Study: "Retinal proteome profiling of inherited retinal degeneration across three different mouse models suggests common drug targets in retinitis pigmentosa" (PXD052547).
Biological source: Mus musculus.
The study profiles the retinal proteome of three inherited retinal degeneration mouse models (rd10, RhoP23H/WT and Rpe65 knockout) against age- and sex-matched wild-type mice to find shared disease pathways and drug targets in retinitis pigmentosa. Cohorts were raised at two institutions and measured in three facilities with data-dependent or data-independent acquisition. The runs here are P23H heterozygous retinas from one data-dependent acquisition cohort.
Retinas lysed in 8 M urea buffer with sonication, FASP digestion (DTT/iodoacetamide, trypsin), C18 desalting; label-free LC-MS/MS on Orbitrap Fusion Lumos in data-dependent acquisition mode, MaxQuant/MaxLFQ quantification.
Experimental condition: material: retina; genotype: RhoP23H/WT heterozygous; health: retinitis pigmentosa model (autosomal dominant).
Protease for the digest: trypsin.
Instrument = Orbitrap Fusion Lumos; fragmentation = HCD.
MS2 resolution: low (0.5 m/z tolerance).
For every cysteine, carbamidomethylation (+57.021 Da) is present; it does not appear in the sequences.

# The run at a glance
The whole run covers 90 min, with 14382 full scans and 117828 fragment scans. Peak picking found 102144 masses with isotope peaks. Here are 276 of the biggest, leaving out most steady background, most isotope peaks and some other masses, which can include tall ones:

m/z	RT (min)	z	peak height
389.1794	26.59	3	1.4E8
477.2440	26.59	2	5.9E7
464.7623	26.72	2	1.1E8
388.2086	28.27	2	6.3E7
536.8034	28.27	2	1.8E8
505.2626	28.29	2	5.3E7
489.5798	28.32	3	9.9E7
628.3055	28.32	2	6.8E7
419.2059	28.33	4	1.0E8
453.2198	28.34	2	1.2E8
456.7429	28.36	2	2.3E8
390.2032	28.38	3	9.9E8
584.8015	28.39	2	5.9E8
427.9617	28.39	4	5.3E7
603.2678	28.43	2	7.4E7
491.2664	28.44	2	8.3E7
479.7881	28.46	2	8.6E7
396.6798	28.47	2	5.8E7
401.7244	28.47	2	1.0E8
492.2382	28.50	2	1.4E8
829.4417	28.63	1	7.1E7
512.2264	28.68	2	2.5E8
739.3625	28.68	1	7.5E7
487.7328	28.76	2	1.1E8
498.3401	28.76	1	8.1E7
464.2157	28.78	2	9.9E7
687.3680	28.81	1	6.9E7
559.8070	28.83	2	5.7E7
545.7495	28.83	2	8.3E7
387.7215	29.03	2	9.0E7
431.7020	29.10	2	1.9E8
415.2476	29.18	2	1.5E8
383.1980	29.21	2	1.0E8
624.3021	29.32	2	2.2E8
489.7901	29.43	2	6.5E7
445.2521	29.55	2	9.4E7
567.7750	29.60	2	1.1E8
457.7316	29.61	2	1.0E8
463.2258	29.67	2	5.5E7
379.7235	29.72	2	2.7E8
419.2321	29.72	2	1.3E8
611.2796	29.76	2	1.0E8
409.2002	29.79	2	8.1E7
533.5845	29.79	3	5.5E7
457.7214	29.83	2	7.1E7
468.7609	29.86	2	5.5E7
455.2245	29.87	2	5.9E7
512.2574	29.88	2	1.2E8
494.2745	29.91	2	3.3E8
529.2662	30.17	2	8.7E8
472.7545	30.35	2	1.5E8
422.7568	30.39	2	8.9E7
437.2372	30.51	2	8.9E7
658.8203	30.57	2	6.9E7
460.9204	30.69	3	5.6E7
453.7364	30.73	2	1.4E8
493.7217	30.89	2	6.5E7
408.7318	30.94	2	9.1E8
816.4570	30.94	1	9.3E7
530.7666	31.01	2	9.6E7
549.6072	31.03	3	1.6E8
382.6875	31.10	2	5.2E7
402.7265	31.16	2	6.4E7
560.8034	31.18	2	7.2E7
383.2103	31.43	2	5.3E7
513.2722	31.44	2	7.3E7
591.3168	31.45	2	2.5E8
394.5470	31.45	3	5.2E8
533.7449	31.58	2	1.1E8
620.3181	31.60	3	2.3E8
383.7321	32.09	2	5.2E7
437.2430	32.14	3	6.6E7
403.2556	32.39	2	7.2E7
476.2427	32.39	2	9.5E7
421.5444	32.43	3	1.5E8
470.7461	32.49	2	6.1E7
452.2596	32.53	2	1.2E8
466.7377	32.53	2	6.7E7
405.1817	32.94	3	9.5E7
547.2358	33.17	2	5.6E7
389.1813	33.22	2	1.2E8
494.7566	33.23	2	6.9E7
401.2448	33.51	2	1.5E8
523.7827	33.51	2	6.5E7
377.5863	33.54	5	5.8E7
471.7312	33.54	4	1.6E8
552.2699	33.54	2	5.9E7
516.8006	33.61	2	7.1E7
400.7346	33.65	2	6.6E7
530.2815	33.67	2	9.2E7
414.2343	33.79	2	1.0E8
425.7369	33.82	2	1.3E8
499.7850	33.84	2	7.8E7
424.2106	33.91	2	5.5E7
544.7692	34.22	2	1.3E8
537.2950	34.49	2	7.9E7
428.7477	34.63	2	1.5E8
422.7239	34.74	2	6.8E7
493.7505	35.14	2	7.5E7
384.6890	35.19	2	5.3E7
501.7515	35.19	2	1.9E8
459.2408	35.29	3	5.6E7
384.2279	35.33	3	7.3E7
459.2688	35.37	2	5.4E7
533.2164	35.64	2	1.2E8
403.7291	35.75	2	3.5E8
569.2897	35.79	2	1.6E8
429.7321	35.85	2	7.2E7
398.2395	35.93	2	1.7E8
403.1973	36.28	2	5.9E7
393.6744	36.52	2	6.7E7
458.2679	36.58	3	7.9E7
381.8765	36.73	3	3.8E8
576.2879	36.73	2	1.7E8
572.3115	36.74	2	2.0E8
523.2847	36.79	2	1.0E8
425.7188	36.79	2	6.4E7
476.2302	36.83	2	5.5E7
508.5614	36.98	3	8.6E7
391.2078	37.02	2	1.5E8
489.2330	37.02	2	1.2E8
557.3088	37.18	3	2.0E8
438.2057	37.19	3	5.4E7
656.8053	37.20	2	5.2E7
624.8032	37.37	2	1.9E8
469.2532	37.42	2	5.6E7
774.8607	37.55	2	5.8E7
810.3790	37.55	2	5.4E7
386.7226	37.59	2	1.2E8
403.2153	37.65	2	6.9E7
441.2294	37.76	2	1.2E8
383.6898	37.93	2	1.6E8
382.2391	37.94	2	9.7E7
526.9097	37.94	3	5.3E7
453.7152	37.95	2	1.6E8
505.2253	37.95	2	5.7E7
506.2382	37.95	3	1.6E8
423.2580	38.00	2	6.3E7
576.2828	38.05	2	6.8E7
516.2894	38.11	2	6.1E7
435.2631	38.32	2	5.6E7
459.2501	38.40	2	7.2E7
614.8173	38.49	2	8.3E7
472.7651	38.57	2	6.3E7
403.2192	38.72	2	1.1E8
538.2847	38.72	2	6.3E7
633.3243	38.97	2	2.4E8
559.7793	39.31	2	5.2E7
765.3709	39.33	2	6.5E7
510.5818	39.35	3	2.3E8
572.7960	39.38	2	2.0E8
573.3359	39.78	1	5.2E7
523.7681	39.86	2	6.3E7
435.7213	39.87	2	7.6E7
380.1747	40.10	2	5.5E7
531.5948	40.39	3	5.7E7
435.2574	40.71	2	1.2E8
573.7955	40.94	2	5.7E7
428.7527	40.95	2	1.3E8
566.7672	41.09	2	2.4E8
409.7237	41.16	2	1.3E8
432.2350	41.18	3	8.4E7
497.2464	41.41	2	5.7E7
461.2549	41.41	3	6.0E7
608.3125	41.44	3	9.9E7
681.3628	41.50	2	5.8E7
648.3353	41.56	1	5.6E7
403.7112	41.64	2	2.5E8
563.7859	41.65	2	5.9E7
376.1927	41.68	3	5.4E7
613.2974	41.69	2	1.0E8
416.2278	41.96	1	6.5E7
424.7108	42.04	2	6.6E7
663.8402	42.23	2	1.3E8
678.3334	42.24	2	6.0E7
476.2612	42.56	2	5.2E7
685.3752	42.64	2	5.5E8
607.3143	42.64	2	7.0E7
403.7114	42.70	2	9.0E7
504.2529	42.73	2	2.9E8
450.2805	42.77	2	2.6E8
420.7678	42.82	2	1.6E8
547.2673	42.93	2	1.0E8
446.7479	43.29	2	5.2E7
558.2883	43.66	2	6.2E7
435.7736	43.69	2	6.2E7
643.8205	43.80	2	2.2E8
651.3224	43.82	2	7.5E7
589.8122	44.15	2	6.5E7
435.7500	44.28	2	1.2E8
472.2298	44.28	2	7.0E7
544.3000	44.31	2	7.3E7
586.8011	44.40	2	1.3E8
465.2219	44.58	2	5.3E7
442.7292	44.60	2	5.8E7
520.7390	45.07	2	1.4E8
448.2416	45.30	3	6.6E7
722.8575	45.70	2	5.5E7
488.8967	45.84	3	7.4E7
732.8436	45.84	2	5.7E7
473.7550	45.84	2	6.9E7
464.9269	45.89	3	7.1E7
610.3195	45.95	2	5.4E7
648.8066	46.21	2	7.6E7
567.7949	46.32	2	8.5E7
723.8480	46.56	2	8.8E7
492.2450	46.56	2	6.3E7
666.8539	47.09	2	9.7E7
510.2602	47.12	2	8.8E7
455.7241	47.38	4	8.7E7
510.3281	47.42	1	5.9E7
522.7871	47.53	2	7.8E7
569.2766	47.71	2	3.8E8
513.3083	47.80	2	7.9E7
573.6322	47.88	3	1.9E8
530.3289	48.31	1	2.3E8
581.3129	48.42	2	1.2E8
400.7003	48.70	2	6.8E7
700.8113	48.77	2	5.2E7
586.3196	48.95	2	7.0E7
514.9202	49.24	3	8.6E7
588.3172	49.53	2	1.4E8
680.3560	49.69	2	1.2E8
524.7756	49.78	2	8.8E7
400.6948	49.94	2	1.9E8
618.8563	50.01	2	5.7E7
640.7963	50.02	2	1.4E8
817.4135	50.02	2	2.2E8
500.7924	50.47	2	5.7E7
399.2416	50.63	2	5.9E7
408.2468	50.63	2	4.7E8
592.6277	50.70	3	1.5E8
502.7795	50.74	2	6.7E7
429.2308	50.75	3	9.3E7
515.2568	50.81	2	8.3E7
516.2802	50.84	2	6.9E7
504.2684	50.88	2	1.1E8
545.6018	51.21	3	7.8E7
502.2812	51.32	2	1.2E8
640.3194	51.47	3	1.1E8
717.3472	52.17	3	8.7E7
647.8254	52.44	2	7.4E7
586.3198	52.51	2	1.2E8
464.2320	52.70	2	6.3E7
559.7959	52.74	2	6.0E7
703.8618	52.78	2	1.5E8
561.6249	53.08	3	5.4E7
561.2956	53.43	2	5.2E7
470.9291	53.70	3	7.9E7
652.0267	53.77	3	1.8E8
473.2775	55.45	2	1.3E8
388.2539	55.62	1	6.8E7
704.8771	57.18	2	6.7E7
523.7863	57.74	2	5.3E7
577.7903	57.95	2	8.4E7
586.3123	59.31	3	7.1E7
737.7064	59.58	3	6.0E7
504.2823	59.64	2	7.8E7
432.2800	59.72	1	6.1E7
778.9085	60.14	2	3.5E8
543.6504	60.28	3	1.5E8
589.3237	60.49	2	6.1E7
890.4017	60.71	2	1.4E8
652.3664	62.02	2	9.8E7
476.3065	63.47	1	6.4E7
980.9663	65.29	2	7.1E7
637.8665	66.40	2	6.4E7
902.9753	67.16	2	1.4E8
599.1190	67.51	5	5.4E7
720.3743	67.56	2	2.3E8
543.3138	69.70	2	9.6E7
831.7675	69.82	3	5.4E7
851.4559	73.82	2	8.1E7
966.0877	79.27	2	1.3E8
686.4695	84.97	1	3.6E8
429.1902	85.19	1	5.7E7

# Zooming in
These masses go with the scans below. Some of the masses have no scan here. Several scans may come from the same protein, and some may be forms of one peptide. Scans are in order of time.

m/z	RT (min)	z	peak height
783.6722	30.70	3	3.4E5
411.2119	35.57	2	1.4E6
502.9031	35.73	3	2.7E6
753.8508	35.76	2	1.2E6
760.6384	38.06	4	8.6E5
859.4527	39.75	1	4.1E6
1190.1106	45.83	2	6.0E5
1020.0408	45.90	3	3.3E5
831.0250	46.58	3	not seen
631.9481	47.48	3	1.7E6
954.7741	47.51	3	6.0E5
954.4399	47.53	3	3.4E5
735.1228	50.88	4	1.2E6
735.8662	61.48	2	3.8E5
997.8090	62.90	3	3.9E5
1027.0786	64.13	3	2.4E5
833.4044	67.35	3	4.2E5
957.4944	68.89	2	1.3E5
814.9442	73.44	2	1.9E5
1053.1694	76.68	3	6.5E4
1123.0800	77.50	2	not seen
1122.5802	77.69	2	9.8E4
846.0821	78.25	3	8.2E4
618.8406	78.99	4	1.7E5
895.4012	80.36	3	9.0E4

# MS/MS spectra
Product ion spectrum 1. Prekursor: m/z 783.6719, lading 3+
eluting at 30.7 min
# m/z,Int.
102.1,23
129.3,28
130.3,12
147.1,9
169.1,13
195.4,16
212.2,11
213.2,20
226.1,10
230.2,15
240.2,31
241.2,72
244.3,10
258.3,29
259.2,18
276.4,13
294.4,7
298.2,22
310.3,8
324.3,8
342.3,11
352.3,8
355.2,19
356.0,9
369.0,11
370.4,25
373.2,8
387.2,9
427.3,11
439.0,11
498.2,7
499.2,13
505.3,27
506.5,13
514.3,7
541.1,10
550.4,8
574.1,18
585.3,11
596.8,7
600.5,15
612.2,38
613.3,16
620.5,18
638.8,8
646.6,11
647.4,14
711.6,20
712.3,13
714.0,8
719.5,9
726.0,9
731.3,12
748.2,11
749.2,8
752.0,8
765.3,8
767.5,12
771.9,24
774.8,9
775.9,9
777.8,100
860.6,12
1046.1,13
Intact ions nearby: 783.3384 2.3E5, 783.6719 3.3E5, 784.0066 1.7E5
Assignments: 147.1 -> y1; 276.4 -> y2; 505.3 -> y4; 620.5 -> y5; 439.0 -> y7^2+; 596.8 -> y10^2+; 711.6 -> y12^2+; 775.9 -> y13^2+; 574.1 -> y15^3+; 1046.1 -> y18^2+; 258.3 -> b2; 387.2 -> b3; 129.3 -> y1-H2O; 240.2 -> b2-H2O; 241.2 -> b2-NH3; 498.2 -> b4-H2O; 230.2 -> a2; 777.8 -> parent-H2O^3+
Peptide: QEEENPAEETGEEKQDTQEK at M+1
Confidence: 80%
Lower-ranked matches: QEEENPAEETGEEKQ(deam)DTQEK (confidence 5%); anything else (confidence 15%)

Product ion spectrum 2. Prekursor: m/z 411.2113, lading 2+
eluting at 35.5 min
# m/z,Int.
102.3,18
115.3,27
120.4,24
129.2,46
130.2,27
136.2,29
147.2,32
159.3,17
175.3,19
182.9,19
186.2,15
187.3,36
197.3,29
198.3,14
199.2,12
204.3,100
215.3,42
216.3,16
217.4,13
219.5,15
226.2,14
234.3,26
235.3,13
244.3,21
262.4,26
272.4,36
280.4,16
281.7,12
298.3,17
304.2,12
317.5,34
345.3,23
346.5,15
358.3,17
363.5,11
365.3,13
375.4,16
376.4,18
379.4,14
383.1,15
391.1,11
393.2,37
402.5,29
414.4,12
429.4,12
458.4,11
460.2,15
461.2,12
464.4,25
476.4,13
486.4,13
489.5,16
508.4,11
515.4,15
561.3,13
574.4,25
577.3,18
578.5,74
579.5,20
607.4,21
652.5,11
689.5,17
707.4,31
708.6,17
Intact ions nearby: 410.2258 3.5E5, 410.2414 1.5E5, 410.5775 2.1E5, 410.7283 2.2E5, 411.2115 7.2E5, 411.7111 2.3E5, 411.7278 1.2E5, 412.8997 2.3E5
Assignments: 147.2 -> y1; 204.3 -> y2; 317.5 -> y3; 464.4 -> y4; 578.5 -> y5; 707.4 -> y6; 115.3 -> b2; 244.3 -> b3; 358.3 -> b4; 129.2 -> y1-H2O; 186.2 -> y2-H2O; 187.3 -> y2-NH3; 689.5 -> y6-H2O; 226.2 -> b3-H2O; 402.5 -> parent-H2O^2+; 579.5 -> y5 isotope
Peptide: GGENFIGK
Confidence: 99%

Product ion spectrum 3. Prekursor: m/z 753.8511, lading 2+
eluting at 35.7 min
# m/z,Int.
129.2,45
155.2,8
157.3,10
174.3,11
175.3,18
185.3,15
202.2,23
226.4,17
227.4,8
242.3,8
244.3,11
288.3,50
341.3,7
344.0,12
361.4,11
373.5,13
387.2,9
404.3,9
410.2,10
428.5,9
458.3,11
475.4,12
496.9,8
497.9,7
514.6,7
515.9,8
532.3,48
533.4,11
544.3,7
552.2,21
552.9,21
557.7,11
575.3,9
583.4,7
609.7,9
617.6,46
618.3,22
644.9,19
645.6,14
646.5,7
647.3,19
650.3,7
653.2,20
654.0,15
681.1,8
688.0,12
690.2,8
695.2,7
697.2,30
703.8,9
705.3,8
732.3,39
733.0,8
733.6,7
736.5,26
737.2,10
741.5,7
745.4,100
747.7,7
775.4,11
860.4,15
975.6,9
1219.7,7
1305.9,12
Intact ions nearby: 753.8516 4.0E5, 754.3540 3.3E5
Assignments: 175.3 -> y1; 361.4 -> y2; 475.4 -> y3; 645.6 -> y5; 732.3 -> y6; 860.4 -> y7; 1305.9 -> y11; 697.2 -> y12^2+; 202.2 -> b2; 404.3 -> b4; 647.3 -> b6; 775.4 -> b7; 157.3 -> y1-H2O; 458.3 -> y3-NH3; 185.3 -> b2-NH3; 387.2 -> b4-NH3; 174.3 -> a2; 532.3 -> y4 or b5; 975.6 -> y8 or b9; 646.5 -> y5 isotope
Peptide: NSSDKDQSLGNWR
Confidence: 99%

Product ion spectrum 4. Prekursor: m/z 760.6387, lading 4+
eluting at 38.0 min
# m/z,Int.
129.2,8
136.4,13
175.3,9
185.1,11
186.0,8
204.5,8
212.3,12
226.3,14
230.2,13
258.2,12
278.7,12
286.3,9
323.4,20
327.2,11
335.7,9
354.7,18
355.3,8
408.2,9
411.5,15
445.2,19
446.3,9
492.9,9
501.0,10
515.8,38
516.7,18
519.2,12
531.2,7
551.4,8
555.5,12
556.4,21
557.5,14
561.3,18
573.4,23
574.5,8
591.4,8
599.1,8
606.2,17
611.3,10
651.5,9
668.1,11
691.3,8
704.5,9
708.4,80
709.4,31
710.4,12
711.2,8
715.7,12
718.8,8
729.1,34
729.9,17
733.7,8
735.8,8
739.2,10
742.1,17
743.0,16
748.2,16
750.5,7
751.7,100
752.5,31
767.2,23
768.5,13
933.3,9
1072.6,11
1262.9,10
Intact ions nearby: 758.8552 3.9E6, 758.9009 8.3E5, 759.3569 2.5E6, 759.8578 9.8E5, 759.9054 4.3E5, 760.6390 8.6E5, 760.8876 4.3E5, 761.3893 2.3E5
Assignments: 175.3 -> y1; 611.3 -> y6; 708.4 -> y7; 933.3 -> y9; 515.8 -> y10^2+; 733.7 -> y15^2+; 1072.6 -> y21^2+; 715.7 -> y21^3+; 230.2 -> b2; 445.2 -> b4; 573.4 -> b5; 286.3 -> y2-NH3; 691.3 -> y7-NH3; 556.4 -> b5-NH3; 574.5 -> b5 isotope; 709.4 -> y7 isotope
Peptide: QTSQQPAGPPAQQRPPPQGGPPQPGPGPQR at M+1
Confidence: 85%
Lower-ranked matches: anything else (confidence 15%)

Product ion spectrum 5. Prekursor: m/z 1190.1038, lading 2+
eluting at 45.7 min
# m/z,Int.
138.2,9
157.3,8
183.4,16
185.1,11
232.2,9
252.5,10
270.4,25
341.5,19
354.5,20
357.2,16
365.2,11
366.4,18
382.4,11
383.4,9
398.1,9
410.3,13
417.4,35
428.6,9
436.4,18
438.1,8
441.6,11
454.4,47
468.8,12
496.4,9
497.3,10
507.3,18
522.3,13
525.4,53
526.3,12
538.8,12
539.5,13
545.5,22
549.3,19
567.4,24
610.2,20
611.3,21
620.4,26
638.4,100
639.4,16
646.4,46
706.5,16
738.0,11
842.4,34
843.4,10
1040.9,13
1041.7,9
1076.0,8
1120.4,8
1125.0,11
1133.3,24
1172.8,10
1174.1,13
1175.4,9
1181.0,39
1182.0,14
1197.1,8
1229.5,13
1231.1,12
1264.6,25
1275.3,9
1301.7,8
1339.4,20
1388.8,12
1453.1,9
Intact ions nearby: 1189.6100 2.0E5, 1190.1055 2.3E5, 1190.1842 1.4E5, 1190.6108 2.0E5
Assignments: 232.2 -> y2; 417.4 -> y4; 545.5 -> y5; 646.4 -> y6; 842.4 -> y8; 1301.7 -> y13; 1388.8 -> y14; 496.4 -> b5; 567.4 -> b6; 638.4 -> b7; 157.3 -> y1-H2O; 549.3 -> b6-H2O; 620.4 -> b7-H2O; 1181.0 -> parent-H2O^2+; 639.4 -> b7 isotope; 843.4 -> y8 isotope
Peptide: LPSPTAAPQQSASQ(deam)ATPVTQGQGR
Confidence: 45%
Lower-ranked matches: LPSPTAAPQQSASQATPVTQGQGR at M+1 (confidence 35%); anything else (confidence 20%)

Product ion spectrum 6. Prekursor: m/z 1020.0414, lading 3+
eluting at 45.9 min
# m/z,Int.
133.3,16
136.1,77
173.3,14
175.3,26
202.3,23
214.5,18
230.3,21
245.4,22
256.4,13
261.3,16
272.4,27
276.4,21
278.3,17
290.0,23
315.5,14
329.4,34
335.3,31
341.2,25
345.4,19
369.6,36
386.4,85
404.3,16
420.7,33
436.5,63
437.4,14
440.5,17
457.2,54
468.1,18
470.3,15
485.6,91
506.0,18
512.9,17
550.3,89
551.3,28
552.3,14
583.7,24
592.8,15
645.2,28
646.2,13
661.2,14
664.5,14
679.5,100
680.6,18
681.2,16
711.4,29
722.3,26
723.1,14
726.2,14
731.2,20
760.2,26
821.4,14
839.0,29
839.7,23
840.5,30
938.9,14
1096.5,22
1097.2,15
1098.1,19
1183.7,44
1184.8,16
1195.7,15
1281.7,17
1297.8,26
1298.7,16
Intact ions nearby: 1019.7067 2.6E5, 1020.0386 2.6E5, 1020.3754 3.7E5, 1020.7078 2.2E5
Assignments: 175.3 -> y1; 335.3 -> y2; 436.5 -> y3; 550.3 -> y4; 679.5 -> y5; 1096.5 -> y9; 1183.7 -> y10; 1297.8 -> y11; 731.2 -> y12^2+; 214.5 -> b2; 329.4 -> b3; 386.4 -> b4; 485.6 -> b5; 821.4 -> y6-H2O; 136.1 -> imm(Y); 437.4 -> y3 isotope; 551.3 -> y4 isotope; 680.6 -> y5 isotope; 1184.8 -> y10 isotope; 1298.7 -> y11 isotope
Peptide: VNDGVCDCCDGTDEYNSGTVCENTCR at M+1
Confidence: 80%
Lower-ranked matches: VNDGVCDCCDGTDEYN(deam)SGTVCENTCR (confidence 5%)

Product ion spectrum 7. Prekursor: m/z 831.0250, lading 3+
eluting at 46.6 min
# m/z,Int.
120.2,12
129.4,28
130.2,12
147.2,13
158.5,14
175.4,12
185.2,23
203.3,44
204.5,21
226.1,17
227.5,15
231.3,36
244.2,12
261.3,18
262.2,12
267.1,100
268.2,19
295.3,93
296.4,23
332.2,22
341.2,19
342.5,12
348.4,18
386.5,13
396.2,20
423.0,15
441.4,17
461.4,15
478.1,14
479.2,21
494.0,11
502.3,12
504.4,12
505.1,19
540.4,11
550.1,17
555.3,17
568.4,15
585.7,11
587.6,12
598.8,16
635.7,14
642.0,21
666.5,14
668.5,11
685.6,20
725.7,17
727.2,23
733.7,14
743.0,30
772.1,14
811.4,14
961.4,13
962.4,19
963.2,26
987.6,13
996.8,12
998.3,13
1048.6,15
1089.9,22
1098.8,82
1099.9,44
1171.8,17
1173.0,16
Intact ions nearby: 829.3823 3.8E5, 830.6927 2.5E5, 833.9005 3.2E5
Assignments: 147.2 -> y1; 175.4 -> y3^2+; 478.1 -> y4; 685.6 -> y11^2+; 743.0 -> y12^2+; 962.4 -> y16^2+; 1048.6 -> y18^2+; 1098.8 -> y19^2+; 295.3 -> b2; 396.2 -> b3; 568.4 -> b5; 332.2 -> y3-NH3; 479.2 -> b4-H2O; 550.1 -> b5-H2O; 267.1 -> a2; 998.3 -> y17^2+ or b17-H2O^2+
Peptide: M(ox)FTTAPDQVDKEDEDFQESN(deam)K
Confidence: 45%
Lower-ranked matches: M(ox)FTTAPDQVDKEDEDFQ(deam)ESNK (confidence 10%); M(ox)FTTAPDQVDKEDEDFQESNK at M+1 (confidence 10%); M(ox)FTTAPDQ(deam)VDKEDEDFQESNK (confidence 5%); anything else (confidence 30%)

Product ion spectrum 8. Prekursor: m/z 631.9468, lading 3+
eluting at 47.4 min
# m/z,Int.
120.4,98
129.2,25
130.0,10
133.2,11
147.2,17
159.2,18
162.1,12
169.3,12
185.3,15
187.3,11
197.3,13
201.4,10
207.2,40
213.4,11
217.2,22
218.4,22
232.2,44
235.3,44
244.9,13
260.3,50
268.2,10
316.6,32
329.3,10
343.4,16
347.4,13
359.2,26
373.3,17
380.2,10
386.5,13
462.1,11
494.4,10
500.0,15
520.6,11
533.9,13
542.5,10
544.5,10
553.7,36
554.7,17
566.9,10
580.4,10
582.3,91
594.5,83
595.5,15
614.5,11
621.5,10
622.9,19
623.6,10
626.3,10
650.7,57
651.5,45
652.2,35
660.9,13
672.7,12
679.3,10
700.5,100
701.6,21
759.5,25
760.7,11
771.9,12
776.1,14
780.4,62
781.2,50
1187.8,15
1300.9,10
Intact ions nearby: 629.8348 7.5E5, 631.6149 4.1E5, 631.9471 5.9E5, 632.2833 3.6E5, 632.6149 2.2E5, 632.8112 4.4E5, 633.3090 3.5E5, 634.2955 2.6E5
Assignments: 147.2 -> y1; 347.4 -> y3; 759.5 -> y6; 1187.8 -> y10; 594.5 -> y10^2+; 1300.9 -> y11; 650.7 -> y11^2+; 700.5 -> y12^2+; 780.4 -> y13^2+; 553.7 -> y14^3+; 235.3 -> b2; 494.4 -> b4; 129.2 -> y1-H2O; 329.3 -> y3-H2O; 217.2 -> b2-H2O; 207.2 -> a2; 120.4 -> imm(F); 760.7 -> y6 isotope
Peptide: FSVCVLGDQQHCDEAK at M+1
Confidence: 90%

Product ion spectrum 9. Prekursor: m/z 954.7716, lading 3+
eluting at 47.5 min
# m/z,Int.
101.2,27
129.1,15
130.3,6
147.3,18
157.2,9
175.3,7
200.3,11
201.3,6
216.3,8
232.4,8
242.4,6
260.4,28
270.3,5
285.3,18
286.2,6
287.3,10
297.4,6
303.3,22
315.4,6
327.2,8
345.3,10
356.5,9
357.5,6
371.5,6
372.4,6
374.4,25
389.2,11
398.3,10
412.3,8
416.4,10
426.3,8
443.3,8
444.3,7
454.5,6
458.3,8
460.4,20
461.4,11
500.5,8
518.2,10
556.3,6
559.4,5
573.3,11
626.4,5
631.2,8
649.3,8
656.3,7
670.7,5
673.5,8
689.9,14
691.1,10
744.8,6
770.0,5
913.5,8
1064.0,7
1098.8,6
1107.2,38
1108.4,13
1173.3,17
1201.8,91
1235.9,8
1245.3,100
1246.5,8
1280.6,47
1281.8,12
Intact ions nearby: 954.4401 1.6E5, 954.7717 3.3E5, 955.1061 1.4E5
Assignments: 147.3 -> y1; 260.4 -> y2; 389.2 -> y3; 460.4 -> y4; 559.4 -> y5; 913.5 -> y8; 770.0 -> y13^2+; 1064.0 -> y19^2+; 1107.2 -> y20^2+; 1173.3 -> y21^2+; 1201.8 -> y22^2+; 1245.3 -> y23^2+; 1280.6 -> y24^2+; 175.3 -> b2; 303.3 -> b3; 374.4 -> b4; 518.2 -> b6; 649.3 -> b7; 129.1 -> y1-H2O; 242.4 -> y2-H2O; 371.5 -> y3-H2O; 1098.8 -> y20-H2O^2+; 157.2 -> b2-H2O; 285.3 -> b3-H2O; 500.5 -> b6-H2O
Peptide: SSQASGMSEQ(deam)ASATCPPRDPEQVAELK
Confidence: 90%

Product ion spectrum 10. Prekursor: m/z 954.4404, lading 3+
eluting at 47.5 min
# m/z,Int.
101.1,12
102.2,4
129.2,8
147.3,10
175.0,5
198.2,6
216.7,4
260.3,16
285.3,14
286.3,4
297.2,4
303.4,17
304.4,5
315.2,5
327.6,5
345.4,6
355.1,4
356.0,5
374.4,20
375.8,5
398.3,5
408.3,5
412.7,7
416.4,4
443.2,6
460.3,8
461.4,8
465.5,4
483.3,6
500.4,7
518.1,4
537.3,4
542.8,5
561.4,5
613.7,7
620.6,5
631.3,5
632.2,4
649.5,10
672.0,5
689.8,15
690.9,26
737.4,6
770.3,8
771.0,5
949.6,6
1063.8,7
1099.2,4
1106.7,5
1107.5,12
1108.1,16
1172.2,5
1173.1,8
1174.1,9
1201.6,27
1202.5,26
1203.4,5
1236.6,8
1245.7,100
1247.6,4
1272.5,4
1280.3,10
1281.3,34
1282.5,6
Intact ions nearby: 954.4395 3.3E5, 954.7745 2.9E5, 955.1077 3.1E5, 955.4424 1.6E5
Relative to scan 9, the neutral mass is about 0.99 Da lighter. Shared peaks include scan 9's b7, y1, y2, y4, y13^2+, y19^2+, y20^2+ and y24^2+.
Assignments: 147.3 -> y1; 260.3 -> y2; 460.3 -> y4; 770.3 -> y13^2+; 1063.8 -> y19^2+; 1107.5 -> y20^2+; 1280.3 -> y24^2+; 303.4 -> b3; 374.4 -> b4; 461.4 -> b5; 649.5 -> b7; 129.2 -> y1-H2O; 285.3 -> b3-H2O; 500.4 -> b6-H2O; 631.3 -> b7-H2O
Peptide: SSQASGMSEQASATCPPRDPEQVAELK
Confidence: 99%

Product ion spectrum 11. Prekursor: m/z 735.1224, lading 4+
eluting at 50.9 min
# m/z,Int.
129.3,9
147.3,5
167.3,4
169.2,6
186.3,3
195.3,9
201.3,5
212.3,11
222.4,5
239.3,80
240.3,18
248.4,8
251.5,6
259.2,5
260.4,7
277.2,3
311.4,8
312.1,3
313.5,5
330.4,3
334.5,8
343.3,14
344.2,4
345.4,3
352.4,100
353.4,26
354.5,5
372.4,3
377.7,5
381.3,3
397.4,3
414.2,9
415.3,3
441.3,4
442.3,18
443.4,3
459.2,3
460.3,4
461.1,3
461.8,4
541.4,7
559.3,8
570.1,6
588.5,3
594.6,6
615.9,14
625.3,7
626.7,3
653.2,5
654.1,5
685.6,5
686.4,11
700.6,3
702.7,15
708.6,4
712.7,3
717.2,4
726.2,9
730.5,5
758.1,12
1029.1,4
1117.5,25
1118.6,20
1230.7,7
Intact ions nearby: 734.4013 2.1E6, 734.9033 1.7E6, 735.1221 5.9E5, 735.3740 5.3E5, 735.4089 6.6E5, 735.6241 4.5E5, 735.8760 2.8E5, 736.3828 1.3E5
Assignments: 147.3 -> y1; 248.4 -> y2; 594.6 -> y10^2+; 758.1 -> y13^2+; 343.3 -> b3; 442.3 -> b4; 129.3 -> y1-H2O; 201.3 -> a2; 443.4 -> b4 isotope
Peptide: MPNVPNTQPAIMKPTEEHPAYTQITK at M+1
Confidence: 30%
Lower-ranked matches: anything else (confidence 70%)

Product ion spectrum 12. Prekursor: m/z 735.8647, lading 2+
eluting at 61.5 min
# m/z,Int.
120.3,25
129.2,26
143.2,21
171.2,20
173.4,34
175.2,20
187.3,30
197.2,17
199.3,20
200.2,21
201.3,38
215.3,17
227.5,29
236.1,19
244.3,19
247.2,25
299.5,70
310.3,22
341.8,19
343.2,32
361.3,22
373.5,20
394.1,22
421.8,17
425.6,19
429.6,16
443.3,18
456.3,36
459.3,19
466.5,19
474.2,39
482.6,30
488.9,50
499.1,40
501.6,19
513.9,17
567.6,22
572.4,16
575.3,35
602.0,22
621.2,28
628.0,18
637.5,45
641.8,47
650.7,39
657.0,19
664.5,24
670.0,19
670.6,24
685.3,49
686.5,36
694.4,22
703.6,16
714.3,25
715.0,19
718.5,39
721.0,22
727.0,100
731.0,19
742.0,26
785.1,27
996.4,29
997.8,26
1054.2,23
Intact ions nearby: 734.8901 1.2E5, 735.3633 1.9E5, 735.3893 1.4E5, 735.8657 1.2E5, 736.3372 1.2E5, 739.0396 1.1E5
Assignments: nothing assigned
Peptide: not identified

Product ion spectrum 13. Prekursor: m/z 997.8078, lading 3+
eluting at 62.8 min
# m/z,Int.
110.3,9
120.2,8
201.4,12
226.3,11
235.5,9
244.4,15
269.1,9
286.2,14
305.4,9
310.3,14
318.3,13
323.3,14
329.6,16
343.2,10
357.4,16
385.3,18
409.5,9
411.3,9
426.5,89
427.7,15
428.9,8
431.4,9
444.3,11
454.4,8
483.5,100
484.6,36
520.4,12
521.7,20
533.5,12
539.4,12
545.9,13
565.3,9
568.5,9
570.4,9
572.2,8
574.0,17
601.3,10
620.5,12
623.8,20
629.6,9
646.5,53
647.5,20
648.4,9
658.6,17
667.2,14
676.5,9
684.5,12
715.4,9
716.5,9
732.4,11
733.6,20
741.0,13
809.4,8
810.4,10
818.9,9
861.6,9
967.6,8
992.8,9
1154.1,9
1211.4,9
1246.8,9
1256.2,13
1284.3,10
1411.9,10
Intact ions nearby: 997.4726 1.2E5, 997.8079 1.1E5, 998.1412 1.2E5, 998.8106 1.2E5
Assignments: 426.5 -> y4; 483.5 -> y5; 646.5 -> y6; 809.4 -> y7; 967.6 -> y9; 323.3 -> b3; 533.5 -> b5; 620.5 -> b6; 733.6 -> b7; 861.6 -> b8; 431.4 -> b8^2+; 574.0 -> b11^2+; 667.2 -> b13^2+; 110.3 -> imm(H); 120.2 -> imm(F); 427.7 -> y4 isotope; 484.6 -> y5 isotope; 647.5 -> y6 isotope
Peptide: GQHPLSIQPMGVSFTAENEGTYYGPPGR at M+1
Confidence: 35%
Lower-ranked matches: GQHPLSIQPMGVSFTAEN(deam)EGTYYGPPGR (confidence 25%); GQHPLSIQ(deam)PMGVSFTAENEGTYYGPPGR (confidence 10%); anything else (confidence 30%)

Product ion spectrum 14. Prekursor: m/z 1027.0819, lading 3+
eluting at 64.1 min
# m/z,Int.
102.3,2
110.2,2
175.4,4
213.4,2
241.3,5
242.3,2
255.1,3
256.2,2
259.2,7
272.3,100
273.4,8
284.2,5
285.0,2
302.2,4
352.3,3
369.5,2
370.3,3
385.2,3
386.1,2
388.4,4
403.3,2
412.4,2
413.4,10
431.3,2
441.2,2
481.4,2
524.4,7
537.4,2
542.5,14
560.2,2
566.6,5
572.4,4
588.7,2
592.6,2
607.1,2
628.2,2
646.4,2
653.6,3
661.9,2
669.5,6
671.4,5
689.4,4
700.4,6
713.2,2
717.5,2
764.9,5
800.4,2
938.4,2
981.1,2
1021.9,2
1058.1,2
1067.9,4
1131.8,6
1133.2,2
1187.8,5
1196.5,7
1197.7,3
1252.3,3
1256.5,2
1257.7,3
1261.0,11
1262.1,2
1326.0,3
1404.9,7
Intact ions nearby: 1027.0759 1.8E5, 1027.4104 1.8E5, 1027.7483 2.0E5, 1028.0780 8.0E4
Assignments: 175.4 -> y1; 272.3 -> y2; 572.4 -> y5; 700.4 -> y6; 1131.8 -> y19^2+; 1261.0 -> y21^2+; 302.2 -> b3; 431.3 -> b4; 560.2 -> b5; 689.4 -> b6; 1404.9 -> b24^2+; 370.3 -> y3-NH3; 284.2 -> b3-H2O; 413.4 -> b4-H2O; 110.2 -> imm(H)
Peptide: EN(deam)GEEEEEEEAEFGEEDLFHQQGDPR
Confidence: 90%

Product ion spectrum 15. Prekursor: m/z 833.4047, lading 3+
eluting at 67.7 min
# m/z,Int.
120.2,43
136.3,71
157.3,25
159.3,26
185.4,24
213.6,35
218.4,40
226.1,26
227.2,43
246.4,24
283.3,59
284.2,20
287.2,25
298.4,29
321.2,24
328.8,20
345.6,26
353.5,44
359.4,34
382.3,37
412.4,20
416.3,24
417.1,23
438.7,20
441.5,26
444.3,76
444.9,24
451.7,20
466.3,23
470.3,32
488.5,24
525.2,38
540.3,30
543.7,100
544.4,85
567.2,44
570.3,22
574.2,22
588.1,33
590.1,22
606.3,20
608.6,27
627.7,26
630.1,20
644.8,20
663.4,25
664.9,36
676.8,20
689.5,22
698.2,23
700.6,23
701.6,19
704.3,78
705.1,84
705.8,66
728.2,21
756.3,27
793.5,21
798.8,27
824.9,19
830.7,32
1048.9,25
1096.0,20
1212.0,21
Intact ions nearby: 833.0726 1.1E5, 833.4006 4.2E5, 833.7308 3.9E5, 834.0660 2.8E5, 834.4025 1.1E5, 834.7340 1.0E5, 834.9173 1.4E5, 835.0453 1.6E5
Assignments: 218.4 -> y2; 444.3 -> y4; 704.3 -> y6; 644.8 -> y12^2+; 588.1 -> b5; 525.2 -> b9^2+; 606.3 -> b10^2+; 756.3 -> b13^2+; 570.3 -> b5-H2O; 120.2 -> imm(F); 136.3 -> imm(Y)
Peptide: R(cit)GPFELEAFYSDPQGVPYPEAK
Confidence: 75%
Lower-ranked matches: anything else (confidence 25%)

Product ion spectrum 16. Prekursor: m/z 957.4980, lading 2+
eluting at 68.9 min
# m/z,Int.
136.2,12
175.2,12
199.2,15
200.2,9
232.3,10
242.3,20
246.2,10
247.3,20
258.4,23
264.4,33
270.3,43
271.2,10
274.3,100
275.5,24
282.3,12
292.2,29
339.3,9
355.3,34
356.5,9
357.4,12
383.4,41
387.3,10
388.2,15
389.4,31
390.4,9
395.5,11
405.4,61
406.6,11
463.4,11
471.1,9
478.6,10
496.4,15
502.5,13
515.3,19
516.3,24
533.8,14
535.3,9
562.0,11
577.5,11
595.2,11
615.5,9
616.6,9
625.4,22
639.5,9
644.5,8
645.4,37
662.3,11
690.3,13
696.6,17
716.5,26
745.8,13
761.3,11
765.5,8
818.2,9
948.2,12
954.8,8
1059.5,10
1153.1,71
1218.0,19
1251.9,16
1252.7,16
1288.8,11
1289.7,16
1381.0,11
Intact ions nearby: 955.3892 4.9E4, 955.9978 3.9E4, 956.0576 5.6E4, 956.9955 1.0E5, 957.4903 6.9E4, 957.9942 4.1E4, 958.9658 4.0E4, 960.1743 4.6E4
Assignments: 175.2 -> y1; 232.3 -> y2; 463.4 -> y4; 1059.5 -> y10; 1288.8 -> y13; 199.2 -> b2; 270.3 -> b3; 383.4 -> b4; 496.4 -> b5; 625.4 -> b6; 696.6 -> b7; 765.5 -> b8-H2O; 242.3 -> a3; 355.3 -> a4; 948.2 -> parent-H2O^2+
Peptide: TPAILEASAGAIQNLCAGR at M+1
Confidence: 90%

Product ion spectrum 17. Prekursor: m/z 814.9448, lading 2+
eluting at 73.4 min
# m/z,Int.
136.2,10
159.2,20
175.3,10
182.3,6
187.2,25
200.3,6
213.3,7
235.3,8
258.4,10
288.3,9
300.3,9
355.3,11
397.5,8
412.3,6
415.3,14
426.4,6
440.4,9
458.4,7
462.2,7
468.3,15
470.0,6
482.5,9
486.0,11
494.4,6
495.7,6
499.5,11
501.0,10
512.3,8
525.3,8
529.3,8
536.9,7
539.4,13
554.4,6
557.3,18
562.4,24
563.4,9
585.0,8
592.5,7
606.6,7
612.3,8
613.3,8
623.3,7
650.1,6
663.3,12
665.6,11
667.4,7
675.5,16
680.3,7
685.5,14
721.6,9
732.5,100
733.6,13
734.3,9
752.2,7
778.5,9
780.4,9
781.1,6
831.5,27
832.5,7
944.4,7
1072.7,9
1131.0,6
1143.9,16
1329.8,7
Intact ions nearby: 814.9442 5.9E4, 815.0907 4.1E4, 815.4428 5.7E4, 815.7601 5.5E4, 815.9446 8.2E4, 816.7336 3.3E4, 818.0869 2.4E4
Assignments: 175.3 -> y1; 288.3 -> y2; 562.4 -> y4; 675.5 -> y5; 732.5 -> y6; 831.5 -> y7; 1072.7 -> y9; 536.9 -> y9^2+; 1329.8 -> y12; 665.6 -> y12^2+; 187.2 -> b2; 300.3 -> b3; 415.3 -> b4; 557.3 -> b6; 685.5 -> b7; 468.3 -> b5-H2O; 539.4 -> b6-H2O; 667.4 -> b7-H2O; 159.2 -> a2; 458.4 -> a5; 529.3 -> a6; 563.4 -> y4 isotope; 733.6 -> y6 isotope; 832.5 -> y7 isotope
Peptide: SVLDAAQIVGLNCLR
Confidence: 99%

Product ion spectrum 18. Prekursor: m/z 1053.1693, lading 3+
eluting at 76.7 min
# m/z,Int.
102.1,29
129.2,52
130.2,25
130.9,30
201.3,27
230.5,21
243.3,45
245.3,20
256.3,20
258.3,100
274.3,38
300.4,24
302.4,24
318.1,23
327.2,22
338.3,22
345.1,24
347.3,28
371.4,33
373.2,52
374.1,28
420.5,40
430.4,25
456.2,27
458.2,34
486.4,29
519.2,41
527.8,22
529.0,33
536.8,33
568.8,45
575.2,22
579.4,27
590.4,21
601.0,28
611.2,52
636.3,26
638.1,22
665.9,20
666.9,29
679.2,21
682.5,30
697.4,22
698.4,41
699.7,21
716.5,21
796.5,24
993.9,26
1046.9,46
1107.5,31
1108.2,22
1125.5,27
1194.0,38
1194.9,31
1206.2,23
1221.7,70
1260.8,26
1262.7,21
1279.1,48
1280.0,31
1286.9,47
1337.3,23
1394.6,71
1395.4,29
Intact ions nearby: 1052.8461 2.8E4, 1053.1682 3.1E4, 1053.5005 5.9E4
Assignments: 130.9 -> y2^2+; 420.5 -> y3; 519.2 -> y4; 318.1 -> y5^2+; 1107.5 -> y9; 611.2 -> y10^2+; 129.2 -> b2; 258.3 -> b3; 371.4 -> b4; 458.2 -> b5; 716.5 -> b7; 698.4 -> b7-H2O; 430.4 -> a5; 1046.9 -> parent-H2O^3+
Peptide: GAELSEENSEGGLHVDLAQIIEACDVCLK at M+1
Confidence: 70%
Lower-ranked matches: GAELSEEN(deam)SEGGLHVDLAQIIEACDVCLK (confidence 5%); GAELSEENSEGGLHVDLAQ(deam)IIEACDVCLK (confidence 5%); anything else (confidence 20%)

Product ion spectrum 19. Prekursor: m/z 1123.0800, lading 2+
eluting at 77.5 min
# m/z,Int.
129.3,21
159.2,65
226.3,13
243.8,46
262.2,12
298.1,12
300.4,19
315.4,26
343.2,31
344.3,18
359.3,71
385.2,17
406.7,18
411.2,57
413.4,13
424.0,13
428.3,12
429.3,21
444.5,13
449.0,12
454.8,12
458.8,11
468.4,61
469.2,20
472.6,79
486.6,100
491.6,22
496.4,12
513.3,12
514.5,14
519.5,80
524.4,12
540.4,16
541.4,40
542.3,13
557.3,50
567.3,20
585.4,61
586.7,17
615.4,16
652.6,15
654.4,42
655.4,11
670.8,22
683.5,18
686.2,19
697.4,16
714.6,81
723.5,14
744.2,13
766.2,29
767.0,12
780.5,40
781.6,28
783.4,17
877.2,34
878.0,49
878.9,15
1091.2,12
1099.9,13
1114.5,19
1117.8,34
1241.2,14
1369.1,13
Assignments: 262.2 -> y2; 359.3 -> y3; 472.6 -> y4; 683.5 -> y6; 780.5 -> y7; 766.2 -> y14^2+; 429.3 -> b3; 585.4 -> b5; 714.6 -> b6; 411.2 -> b3-H2O; 468.4 -> b4-H2O; 567.3 -> b5-H2O; 557.3 -> a5; 783.4 -> a7; 1114.5 -> parent-NH3^2+; 159.2 -> imm(W); 469.2 -> b4-H2O isotope
Peptide: EIWGVEPSDLQIPPPNLPKD at M+1
Confidence: 80%
Lower-ranked matches: EIWGVEPSDLQ(deam)IPPPNLPKD (confidence 5%)
A deamidated peptide is hard to tell from a heavier isotope of the unmodified one.

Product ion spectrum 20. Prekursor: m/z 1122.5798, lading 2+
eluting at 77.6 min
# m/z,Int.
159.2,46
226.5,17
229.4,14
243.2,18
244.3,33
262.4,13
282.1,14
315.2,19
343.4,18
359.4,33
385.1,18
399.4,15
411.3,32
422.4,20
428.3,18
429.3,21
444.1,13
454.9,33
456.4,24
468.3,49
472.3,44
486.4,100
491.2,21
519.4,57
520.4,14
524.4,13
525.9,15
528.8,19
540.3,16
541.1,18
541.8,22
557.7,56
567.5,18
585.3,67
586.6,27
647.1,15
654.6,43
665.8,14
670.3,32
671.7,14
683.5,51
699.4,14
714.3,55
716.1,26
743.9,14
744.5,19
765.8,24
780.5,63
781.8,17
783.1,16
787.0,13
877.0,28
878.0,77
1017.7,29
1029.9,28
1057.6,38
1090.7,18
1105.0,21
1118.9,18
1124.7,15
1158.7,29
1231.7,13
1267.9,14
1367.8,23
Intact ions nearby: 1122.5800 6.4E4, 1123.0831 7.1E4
Assignments: 262.4 -> y2; 359.4 -> y3; 472.3 -> y4; 683.5 -> y6; 780.5 -> y7; 1118.9 -> y10; 1231.7 -> y11; 243.2 -> b2; 429.3 -> b3; 486.4 -> b4; 585.3 -> b5; 714.3 -> b6; 1367.8 -> b12; 411.3 -> b3-H2O; 468.3 -> b4-H2O; 567.5 -> b5-H2O; 159.2 -> imm(W)
Peptide: EIWGVEPSDLQIPPPNLPKD
Confidence: 99%

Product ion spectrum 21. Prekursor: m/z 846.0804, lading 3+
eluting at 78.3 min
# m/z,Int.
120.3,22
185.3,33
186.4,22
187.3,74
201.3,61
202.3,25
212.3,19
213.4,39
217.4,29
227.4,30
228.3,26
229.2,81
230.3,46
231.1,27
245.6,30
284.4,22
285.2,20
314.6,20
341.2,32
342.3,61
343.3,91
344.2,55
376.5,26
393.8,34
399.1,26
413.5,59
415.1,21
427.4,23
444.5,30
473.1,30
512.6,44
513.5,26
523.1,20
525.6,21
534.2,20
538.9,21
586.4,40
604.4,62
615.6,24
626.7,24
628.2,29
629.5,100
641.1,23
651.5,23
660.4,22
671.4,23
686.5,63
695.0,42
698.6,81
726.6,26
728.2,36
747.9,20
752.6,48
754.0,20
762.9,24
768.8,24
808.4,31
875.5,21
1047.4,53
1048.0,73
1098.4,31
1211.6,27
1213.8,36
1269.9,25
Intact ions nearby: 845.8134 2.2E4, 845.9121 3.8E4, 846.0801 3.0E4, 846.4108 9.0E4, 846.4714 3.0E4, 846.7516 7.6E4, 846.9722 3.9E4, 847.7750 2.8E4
Assignments: nothing assigned
Peptide: no reliable match

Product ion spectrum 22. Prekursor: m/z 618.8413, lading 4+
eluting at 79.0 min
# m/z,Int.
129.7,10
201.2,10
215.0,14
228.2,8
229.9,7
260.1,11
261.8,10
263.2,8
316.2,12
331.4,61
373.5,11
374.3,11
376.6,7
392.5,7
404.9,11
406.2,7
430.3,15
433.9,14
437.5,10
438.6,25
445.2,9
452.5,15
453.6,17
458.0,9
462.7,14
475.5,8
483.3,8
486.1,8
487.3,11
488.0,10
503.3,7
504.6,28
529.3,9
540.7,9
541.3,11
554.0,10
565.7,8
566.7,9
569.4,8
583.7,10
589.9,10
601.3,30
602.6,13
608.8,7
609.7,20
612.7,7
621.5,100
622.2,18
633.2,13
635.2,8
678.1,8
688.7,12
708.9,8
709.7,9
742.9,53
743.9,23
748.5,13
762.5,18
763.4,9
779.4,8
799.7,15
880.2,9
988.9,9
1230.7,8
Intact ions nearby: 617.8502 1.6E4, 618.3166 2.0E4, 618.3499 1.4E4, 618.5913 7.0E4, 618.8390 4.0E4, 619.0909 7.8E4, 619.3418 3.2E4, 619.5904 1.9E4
Assignments: 260.1 -> y2; 486.1 -> y4; 633.2 -> y5; 762.5 -> y6; 1230.7 -> y10; 621.5 -> b11^2+; 678.1 -> b12^2+; 779.4 -> y13-H2O^2+; 622.2 -> b5-NH3
Peptide: KPLHYAADCGQLEILEFLLLK at M+1
Confidence: 60%
Lower-ranked matches: KPLHYAADCGQ(deam)LEILEFLLLK (confidence 25%); anything else (confidence 15%)
A deamidated peptide is hard to tell from a heavier isotope of the unmodified one.

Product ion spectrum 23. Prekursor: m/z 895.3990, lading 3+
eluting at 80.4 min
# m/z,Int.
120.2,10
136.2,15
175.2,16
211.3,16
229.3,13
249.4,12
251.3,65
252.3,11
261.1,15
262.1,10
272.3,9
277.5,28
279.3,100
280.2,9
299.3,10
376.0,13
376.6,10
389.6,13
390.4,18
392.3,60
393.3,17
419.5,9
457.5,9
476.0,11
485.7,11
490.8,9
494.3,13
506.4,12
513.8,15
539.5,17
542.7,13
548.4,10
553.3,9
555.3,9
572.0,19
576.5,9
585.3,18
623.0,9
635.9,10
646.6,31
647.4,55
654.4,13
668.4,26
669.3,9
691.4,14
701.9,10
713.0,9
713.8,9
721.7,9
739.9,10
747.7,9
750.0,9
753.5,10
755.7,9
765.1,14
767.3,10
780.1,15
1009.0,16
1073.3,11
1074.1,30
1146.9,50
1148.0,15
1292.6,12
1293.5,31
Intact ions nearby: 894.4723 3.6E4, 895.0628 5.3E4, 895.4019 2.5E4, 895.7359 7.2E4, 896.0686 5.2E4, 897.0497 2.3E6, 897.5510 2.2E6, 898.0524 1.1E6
Assignments: 175.2 -> y1; 419.5 -> y3; 647.4 -> y5; 457.5 -> y7^2+; 1293.5 -> y11; 713.0 -> y12^2+; 1009.0 -> y17^2+; 1146.9 -> y19^2+; 279.3 -> b2; 392.3 -> b3; 539.5 -> b4; 668.4 -> b5; 272.3 -> y2-H2O; 251.3 -> a2; 120.2 -> imm(F); 136.2 -> imm(Y); 393.3 -> b3 isotope; 669.3 -> b5 isotope
Peptide: DYIFEVMDCSMPLIGEHQ(deam)VEDR
Confidence: 40%
Lower-ranked matches: DYIFEVMDCSMPLIGEHQVEDR at M+1 (confidence 5%); anything else (confidence 55%)
A deamidated peptide is hard to tell from a heavier isotope of the unmodified one.

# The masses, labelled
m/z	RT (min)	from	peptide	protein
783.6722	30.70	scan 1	QEEENPAEETGEEKQDTQEK at M+1 (modification uncertain)	Ensa
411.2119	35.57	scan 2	GGENFIGK	Tulp1
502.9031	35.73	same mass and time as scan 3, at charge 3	NSSDKDQSLGNWR	Lmnb2
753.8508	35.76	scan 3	NSSDKDQSLGNWR	Lmnb2
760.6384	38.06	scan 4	QTSQQPAGPPAQQRPPPQGGPPQPGPGPQR at M+1	Syn1
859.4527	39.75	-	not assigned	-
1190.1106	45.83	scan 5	LPSPTAAPQQSASQ(deam)ATPVTQGQGR (only a guess)	Syn1, if the peptide is right
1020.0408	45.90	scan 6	VNDGVCDCCDGTDEYNSGTVCENTCR at M+1 (modification uncertain)	Prkcsh
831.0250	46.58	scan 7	M(ox)FTTAPDQVDKEDEDFQESN(deam)K (only a guess)	Cp, if the peptide is right
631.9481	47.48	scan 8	FSVCVLGDQQHCDEAK at M+1	a variant or close relative of Rpl10a
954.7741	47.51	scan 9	SSQASGMSEQ(deam)ASATCPPRDPEQVAELK	Uso1
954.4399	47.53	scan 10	SSQASGMSEQASATCPPRDPEQVAELK	Uso1
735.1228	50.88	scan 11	MPNVPNTQPAIMKPTEEHPAYTQITK at M+1 (only a guess)	Scamp1, if the peptide is right
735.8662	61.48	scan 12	not assigned	-
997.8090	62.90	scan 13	GQHPLSIQPMGVSFTAENEGTYYGPPGR at M+1 (only a guess)	Cp, if the peptide is right
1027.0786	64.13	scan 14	EN(deam)GEEEEEEEAEFGEEDLFHQQGDPR	Lmnb2
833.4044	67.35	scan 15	R(cit)GPFELEAFYSDPQGVPYPEAK (uncertain)	Hsph1, if the peptide is right
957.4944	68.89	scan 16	TPAILEASAGAIQNLCAGR at M+1	Ctnnd1
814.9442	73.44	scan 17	SVLDAAQIVGLNCLR	Hsph1
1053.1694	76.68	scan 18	GAELSEENSEGGLHVDLAQIIEACDVCLK at M+1 (modification uncertain)	Eif3m
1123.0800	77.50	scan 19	EIWGVEPSDLQIPPPNLPKD at M+1 (uncertain)	Pygb
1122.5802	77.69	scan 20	EIWGVEPSDLQIPPPNLPKD	Pygb
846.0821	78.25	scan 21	not assigned	-
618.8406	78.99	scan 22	KPLHYAADCGQLEILEFLLLK at M+1 (uncertain)	Mtpn
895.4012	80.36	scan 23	DYIFEVMDCSMPLIGEHQ(deam)VEDR (only a guess)	Syn2, if the peptide is right

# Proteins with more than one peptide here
- Scans 3 and 14: 2 peptides of Lamin-B2 (Lmnb2, P21619). These scans cover residues 466-478 and 562-587 of its 596 residues.